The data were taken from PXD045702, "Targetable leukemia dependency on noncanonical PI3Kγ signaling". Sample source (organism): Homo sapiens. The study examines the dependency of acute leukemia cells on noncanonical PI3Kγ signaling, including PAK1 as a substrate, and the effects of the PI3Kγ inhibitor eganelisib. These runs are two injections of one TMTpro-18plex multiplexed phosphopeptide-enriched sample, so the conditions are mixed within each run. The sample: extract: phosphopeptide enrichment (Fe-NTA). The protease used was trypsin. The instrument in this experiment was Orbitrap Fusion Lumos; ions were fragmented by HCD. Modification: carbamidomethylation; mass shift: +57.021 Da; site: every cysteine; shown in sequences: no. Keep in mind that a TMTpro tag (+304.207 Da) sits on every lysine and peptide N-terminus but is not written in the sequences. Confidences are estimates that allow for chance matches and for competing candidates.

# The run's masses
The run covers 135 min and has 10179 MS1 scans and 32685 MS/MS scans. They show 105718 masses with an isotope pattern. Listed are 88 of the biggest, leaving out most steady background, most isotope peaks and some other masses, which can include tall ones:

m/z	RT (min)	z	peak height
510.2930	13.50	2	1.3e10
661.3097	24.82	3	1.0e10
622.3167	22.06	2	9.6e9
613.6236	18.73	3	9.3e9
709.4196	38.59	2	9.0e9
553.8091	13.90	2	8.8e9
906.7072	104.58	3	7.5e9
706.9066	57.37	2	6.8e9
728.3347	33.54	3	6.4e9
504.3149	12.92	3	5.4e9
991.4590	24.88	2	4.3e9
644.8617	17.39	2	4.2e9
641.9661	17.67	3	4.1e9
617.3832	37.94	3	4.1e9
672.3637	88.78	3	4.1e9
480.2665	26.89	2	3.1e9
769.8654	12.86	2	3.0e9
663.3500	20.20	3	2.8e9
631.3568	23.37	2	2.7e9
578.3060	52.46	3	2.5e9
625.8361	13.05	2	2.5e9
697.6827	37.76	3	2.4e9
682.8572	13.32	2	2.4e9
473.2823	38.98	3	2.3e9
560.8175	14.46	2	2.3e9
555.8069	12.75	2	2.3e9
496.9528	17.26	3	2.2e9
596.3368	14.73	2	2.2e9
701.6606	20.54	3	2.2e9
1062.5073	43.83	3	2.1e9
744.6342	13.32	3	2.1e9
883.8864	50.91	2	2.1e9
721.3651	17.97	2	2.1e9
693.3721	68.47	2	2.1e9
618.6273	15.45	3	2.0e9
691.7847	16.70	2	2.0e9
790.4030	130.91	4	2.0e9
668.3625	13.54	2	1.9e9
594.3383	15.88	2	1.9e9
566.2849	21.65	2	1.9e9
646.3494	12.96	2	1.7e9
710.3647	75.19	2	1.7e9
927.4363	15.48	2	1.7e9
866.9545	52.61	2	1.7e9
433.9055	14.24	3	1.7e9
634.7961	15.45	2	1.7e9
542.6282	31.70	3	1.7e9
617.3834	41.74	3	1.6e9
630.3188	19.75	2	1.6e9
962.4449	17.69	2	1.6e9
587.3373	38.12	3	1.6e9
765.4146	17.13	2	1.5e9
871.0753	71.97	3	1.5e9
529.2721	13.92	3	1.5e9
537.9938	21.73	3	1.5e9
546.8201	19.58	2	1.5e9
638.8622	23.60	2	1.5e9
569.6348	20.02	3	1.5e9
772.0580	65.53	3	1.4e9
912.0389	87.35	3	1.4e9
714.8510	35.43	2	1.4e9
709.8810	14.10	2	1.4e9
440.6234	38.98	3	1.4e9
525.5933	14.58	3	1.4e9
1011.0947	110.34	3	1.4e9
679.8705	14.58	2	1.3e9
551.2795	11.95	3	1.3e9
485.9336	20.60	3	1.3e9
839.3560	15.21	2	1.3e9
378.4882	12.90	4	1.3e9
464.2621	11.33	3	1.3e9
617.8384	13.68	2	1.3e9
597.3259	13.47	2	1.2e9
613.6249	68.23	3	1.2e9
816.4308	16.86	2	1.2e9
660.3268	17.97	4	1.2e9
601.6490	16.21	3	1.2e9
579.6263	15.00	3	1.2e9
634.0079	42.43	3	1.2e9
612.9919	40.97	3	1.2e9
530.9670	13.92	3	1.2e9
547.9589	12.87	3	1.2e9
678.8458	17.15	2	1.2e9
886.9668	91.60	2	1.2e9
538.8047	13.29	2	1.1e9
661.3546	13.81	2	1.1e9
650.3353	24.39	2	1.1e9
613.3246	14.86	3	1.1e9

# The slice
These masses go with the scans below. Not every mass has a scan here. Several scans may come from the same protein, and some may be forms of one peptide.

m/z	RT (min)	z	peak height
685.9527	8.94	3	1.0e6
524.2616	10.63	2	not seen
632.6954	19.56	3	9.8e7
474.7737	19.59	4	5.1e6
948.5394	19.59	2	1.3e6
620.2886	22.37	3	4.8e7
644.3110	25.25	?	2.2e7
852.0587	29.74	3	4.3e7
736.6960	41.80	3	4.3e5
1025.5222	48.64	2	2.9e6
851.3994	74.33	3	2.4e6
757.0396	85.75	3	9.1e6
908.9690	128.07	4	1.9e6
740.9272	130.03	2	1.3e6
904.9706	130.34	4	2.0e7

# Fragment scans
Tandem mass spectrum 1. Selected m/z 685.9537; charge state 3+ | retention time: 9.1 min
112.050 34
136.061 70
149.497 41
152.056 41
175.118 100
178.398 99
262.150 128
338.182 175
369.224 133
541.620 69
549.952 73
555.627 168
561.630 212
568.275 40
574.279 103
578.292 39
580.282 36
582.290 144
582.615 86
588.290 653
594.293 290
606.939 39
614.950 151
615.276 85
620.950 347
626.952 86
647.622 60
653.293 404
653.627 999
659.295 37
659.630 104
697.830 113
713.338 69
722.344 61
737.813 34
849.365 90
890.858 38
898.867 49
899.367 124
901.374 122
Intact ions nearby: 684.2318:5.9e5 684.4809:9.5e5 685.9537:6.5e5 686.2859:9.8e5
Rank 1: no peptide assigned

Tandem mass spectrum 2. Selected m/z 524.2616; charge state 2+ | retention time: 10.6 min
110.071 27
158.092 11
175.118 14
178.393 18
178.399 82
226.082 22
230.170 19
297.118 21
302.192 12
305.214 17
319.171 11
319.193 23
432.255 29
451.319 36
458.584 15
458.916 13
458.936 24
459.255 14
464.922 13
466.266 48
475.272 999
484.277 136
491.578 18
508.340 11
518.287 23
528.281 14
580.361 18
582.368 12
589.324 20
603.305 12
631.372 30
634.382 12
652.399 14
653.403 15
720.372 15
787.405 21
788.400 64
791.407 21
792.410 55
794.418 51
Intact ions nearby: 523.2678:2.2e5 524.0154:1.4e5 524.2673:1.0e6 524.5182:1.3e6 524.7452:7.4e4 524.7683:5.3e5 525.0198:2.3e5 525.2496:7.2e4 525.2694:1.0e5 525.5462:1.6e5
Rank 1: S(ph)GSLSGR
Confidence: 0.55
Competing matches: SGS(ph)LSGR (0.35)
The site of the modification is ambiguous.
Peak labels, taking the likeliest candidate: {"158.092": "y1-17", "175.118": "y1", "305.214": "cleaved tag", "319.171": "y3", "432.255": "y4", "475.272": "parent-98^2", "518.287": "b3-98", "631.372": "b4-98"}

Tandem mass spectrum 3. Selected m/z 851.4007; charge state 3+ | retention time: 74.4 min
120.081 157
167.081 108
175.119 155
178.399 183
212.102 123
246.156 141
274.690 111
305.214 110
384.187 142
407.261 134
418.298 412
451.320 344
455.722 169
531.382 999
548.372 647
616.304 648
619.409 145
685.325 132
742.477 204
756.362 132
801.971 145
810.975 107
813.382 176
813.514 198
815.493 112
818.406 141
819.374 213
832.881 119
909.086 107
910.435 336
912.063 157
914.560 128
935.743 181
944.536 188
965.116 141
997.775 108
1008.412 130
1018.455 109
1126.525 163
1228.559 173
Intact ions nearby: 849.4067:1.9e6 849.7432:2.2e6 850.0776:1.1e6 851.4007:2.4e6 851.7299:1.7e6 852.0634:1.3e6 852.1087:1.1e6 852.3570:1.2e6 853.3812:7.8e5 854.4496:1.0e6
Rank 1: LIPNATGTGTFS(ph)PGAS(ph)PGSEAR
Confidence: 0.75
Competing matches: LIPNATGT(ph)GTFSPGAS(ph)PGSEAR (0.10); LIPNATGTGT(ph)FSPGAS(ph)PGSEAR (0.10)
The site of the modification is ambiguous.
Peak labels, taking the likeliest candidate: {"120.081": "immonium F", "175.119": "y1", "212.102": "int. PN", "246.156": "y2", "305.214": "cleaved tag", "384.187": "int. PNAT", "418.298": "b1", "455.722": "y10-98^2", "531.382": "b2", "616.304": "y6", "685.325": "y7-98", "742.477": "b4", "756.362": "y8-98", "813.382": "y9-98", "813.514": "b5", "910.435": "y10-98", "914.560": "b6", "1008.412": "y10"}

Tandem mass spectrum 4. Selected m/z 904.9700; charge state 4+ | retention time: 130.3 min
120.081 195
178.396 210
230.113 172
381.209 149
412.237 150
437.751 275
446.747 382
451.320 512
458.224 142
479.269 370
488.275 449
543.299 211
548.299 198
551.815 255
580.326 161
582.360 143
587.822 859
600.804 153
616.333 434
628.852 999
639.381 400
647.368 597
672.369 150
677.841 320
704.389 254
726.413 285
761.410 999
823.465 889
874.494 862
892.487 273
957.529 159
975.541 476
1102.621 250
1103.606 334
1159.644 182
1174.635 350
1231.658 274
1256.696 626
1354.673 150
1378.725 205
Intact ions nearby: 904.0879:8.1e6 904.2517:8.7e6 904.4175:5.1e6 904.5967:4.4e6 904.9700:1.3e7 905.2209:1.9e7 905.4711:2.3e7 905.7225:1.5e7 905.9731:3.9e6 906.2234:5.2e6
Rank 1: DAGVGGLTQAGFLSGELALNSPGPLS(ph)PSGMK
Confidence: 0.99
Peak labels: {"120.081": "immonium F", "230.113": "int. TQ", "412.237": "y5^2", "446.747": "y6-98^2", "451.320": "y1", "548.299": "b3", "551.815": "y8-98^2", "580.326": "y9-98^2", "582.360": "y2", "600.804": "y8^2", "628.852": "y10-98^2", "639.381": "y3", "647.368": "b4", "672.369": "y11-98^2", "677.841": "y10^2", "704.389": "b5", "726.413": "y4", "761.410": "b6", "823.465": "y5", "874.494": "b7", "892.487": "y6-98", "957.529": "b8-18", "975.541": "b8", "1102.621": "y8-98", "1103.606": "b9", "1159.644": "y9-98", "1174.635": "b10", "1231.658": "b11", "1256.696": "y10-98", "1354.673": "y10", "1378.725": "b12"}

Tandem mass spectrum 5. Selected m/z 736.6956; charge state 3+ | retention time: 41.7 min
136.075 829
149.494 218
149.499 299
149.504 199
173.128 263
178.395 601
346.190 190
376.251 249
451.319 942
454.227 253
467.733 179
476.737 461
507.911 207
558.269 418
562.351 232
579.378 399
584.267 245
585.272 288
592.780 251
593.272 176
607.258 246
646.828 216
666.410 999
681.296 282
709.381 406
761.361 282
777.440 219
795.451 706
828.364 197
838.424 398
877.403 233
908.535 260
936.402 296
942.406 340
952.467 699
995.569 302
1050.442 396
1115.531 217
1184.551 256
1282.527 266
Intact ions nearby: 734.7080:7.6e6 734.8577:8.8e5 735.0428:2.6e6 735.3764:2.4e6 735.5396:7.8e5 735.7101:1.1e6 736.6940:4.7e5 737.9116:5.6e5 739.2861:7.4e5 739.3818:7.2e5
Rank 1: AYS(ph)TENYSLESQK
Confidence: 0.80
Competing matches: AYST(ph)ENYSLESQK (0.15)
The site of the modification is ambiguous.
Peak labels, taking the likeliest candidate: {"136.075": "immonium Y", "376.251": "b1", "451.319": "y1", "562.351": "y2-17", "579.378": "y2", "666.410": "y3", "709.381": "b4-98", "777.440": "y4-18", "795.451": "y4", "838.424": "b5-98", "908.535": "y5", "936.402": "b5", "952.467": "b6-98", "995.569": "y6", "1050.442": "b6", "1115.531": "b7-98", "1282.527": "b8-18"}

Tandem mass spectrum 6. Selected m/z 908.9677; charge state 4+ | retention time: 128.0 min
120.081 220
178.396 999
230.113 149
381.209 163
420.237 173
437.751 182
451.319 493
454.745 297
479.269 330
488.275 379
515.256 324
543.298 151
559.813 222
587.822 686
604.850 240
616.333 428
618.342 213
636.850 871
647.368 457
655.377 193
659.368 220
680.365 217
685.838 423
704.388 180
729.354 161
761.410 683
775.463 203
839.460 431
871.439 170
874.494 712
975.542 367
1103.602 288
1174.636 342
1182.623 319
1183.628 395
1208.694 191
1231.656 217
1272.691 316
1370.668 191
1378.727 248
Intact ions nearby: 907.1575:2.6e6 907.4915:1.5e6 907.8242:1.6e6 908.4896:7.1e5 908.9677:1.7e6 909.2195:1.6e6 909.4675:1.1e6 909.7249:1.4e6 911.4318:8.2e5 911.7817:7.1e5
Against scan 4, this peptide measures about 15.99 Da heavier. Recurring here: scan 4's b6, b7, b8, b9, b10, b11, b12 and y1. Moved by the same mass, divided by the ion's charge: scan 4's y3 to 655.377, y5 to 839.460, y10 to 1370.668, y10^2 to 685.838.
Rank 1: DAGVGGLTQAGFLSGELALNSPGPLS(ph)PSGM(ox)K
Confidence: 0.99
Peak labels: {"120.081": "immonium F", "230.113": "int. TQ", "420.237": "b1", "451.319": "y1", "454.745": "y6-98^2", "559.813": "y8-98^2", "636.850": "y10-98^2", "647.368": "b4", "655.377": "y3", "680.365": "y11-98^2", "685.838": "y10^2", "704.388": "b5", "729.354": "y11^2", "761.410": "b6", "775.463": "y5-64", "839.460": "y5", "874.494": "b7", "975.542": "b8", "1103.602": "b9", "1174.636": "b10", "1231.656": "b11", "1272.691": "y10-98", "1370.668": "y10", "1378.727": "b12"}

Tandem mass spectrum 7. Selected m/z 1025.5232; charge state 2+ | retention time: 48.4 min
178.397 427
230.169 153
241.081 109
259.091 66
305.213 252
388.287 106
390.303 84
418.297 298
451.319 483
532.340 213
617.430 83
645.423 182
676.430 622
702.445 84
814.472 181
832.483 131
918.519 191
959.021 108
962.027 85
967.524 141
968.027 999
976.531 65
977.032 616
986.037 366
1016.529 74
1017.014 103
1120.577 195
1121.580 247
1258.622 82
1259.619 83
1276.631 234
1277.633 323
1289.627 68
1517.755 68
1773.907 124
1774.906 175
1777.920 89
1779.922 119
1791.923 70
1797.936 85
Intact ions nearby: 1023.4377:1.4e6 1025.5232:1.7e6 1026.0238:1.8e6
Rank 1: LNLGTDSDSS(ph)PQK
Confidence: 0.90
Competing matches: LNLGTDSDS(ph)SPQK (0.10)
The site of the modification is ambiguous.
Peak labels, taking the likeliest candidate: {"305.213": "cleaved tag", "390.303": "a1", "418.297": "b1", "451.319": "y1", "532.340": "b2", "617.430": "a3", "645.423": "b3", "676.430": "y3", "702.445": "b4", "832.483": "y5-98", "918.519": "b6", "976.531": "parent-98^2", "1017.014": "parent-17^2", "1120.577": "b8", "1121.580": "b8 13C", "1276.631": "b10-98", "1277.633": "b10-98 13C"}

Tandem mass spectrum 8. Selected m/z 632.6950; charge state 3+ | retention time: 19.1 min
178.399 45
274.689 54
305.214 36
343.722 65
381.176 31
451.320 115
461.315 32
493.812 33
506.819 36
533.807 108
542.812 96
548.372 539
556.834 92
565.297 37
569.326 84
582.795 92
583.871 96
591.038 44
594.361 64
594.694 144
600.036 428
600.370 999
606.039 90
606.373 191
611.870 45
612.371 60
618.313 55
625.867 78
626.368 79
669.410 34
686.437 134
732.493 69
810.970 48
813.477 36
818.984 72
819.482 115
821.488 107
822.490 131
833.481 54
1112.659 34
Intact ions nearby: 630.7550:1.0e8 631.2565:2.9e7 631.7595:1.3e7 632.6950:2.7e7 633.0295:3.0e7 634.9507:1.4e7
Rank 1: RRS(ph)PPADAIPK
Confidence: 0.99
Peak labels: {"274.689": "y2^2", "305.214": "cleaved tag", "343.722": "b3-98^2", "381.176": "int. PPAD", "451.320": "y1", "461.315": "b1", "533.807": "b7-98^2", "548.372": "y2", "556.834": "y8^2", "565.297": "int. PPADAI", "569.326": "b8-98^2", "582.795": "b7^2", "600.036": "parent-98^3", "618.313": "b8^2", "625.867": "b9-98^2", "626.368": "b9-98^2 13C", "686.437": "b3-98", "732.493": "y4", "1112.659": "y8"}

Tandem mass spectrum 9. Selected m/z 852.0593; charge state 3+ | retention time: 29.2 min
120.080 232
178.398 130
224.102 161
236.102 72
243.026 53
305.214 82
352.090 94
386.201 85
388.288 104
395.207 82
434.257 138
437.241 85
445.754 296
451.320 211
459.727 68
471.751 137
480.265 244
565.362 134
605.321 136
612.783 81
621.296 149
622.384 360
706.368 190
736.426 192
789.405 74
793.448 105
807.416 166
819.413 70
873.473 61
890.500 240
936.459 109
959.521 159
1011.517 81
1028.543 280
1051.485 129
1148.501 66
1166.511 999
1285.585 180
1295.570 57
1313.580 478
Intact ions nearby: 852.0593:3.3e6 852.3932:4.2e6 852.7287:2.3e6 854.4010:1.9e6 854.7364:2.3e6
Rank 1: EGNTTEDDFPSS(ph)PGNGNK
Confidence: 0.95
Peak labels: {"120.080": "immonium F", "305.214": "cleaved tag", "352.090": "int. PSS(ph)", "434.257": "b1", "437.241": "y6-17^2", "445.754": "y6^2", "451.320": "y1", "480.265": "y7-98^2", "565.362": "y2", "605.321": "b3", "612.783": "y9-17^2", "621.296": "y9^2", "622.384": "y3", "706.368": "b4", "736.426": "y4", "789.405": "b5-18", "793.448": "y5", "807.416": "b5", "873.473": "y6-17", "890.500": "y6", "936.459": "b6", "959.521": "y7-98", "1051.485": "b7", "1148.501": "b8-18", "1166.511": "b8", "1285.585": "a9", "1295.570": "b9-18", "1313.580": "b9"}

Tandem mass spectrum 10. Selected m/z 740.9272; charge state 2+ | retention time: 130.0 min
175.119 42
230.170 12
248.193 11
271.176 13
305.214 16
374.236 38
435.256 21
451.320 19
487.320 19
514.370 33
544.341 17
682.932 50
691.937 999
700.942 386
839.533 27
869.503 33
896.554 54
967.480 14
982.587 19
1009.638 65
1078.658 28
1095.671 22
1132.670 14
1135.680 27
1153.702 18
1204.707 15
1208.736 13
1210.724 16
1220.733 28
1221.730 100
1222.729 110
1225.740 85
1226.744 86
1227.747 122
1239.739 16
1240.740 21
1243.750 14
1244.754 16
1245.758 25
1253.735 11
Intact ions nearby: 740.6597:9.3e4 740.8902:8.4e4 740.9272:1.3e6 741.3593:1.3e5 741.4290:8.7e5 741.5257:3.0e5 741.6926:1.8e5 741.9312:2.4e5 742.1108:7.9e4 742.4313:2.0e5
Rank 1: S(ph)LGPVELLLR
Confidence: 0.99
Peak labels: {"175.119": "y1", "271.176": "y2-17", "305.214": "cleaved tag", "487.320": "b2-98", "514.370": "y4", "544.341": "b3-98", "691.937": "parent-98^2", "839.533": "y7", "869.503": "b6-98", "896.554": "y8", "967.480": "b6", "982.587": "b7-98", "1009.638": "y9", "1095.671": "b8-98"}

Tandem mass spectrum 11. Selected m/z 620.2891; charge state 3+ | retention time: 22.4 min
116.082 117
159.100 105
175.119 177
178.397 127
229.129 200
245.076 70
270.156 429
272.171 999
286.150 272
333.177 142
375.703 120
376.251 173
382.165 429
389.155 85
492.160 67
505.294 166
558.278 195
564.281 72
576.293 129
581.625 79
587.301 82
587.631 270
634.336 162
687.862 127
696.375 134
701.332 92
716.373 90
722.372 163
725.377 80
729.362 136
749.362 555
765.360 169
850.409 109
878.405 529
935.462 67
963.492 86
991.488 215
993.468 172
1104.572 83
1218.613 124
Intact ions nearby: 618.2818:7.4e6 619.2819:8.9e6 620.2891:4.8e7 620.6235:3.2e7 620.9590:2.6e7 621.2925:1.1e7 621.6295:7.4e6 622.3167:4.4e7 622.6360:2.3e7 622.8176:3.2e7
Rank 1: unidentified

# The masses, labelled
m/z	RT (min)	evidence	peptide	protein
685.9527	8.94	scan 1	unknown	-
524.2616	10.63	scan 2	S(ph)GSLSGR (site uncertain)	PKN1
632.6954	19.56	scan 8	RRS(ph)PPADAIPK	RCC1
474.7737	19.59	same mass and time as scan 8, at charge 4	RRS(ph)PPADAIPK	RCC1
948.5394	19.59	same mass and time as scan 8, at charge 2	RRS(ph)PPADAIPK	RCC1
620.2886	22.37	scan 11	unknown	-
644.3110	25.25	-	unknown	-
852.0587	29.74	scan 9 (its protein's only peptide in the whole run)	EGNTTEDDFPSS(ph)PGNGNK	WTAP (rests on one peptide)
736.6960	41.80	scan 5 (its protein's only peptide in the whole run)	AYS(ph)TENYSLESQK (site uncertain)	FGD6 (rests on one peptide)
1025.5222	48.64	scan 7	LNLGTDSDSS(ph)PQK (site uncertain)	PKN1
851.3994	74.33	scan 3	LIPNATGTGTFS(ph)PGAS(ph)PGSEAR (site uncertain)	PKN1
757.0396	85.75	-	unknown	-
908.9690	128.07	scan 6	DAGVGGLTQAGFLSGELALNSPGPLS(ph)PSGM(ox)K	TCF3 (or a close relative)
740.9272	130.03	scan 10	S(ph)LGPVELLLR	PKN1
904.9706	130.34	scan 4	DAGVGGLTQAGFLSGELALNSPGPLS(ph)PSGMK	TCF3 (or a close relative)

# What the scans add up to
- Scans 2, 3, 7 and 10: 4 peptides of Serine/threonine-protein kinase N1 (PKN1, Q16512). These scans cover residues 69-78, 372-378, 522-543 and 553-565 of its 942 residues.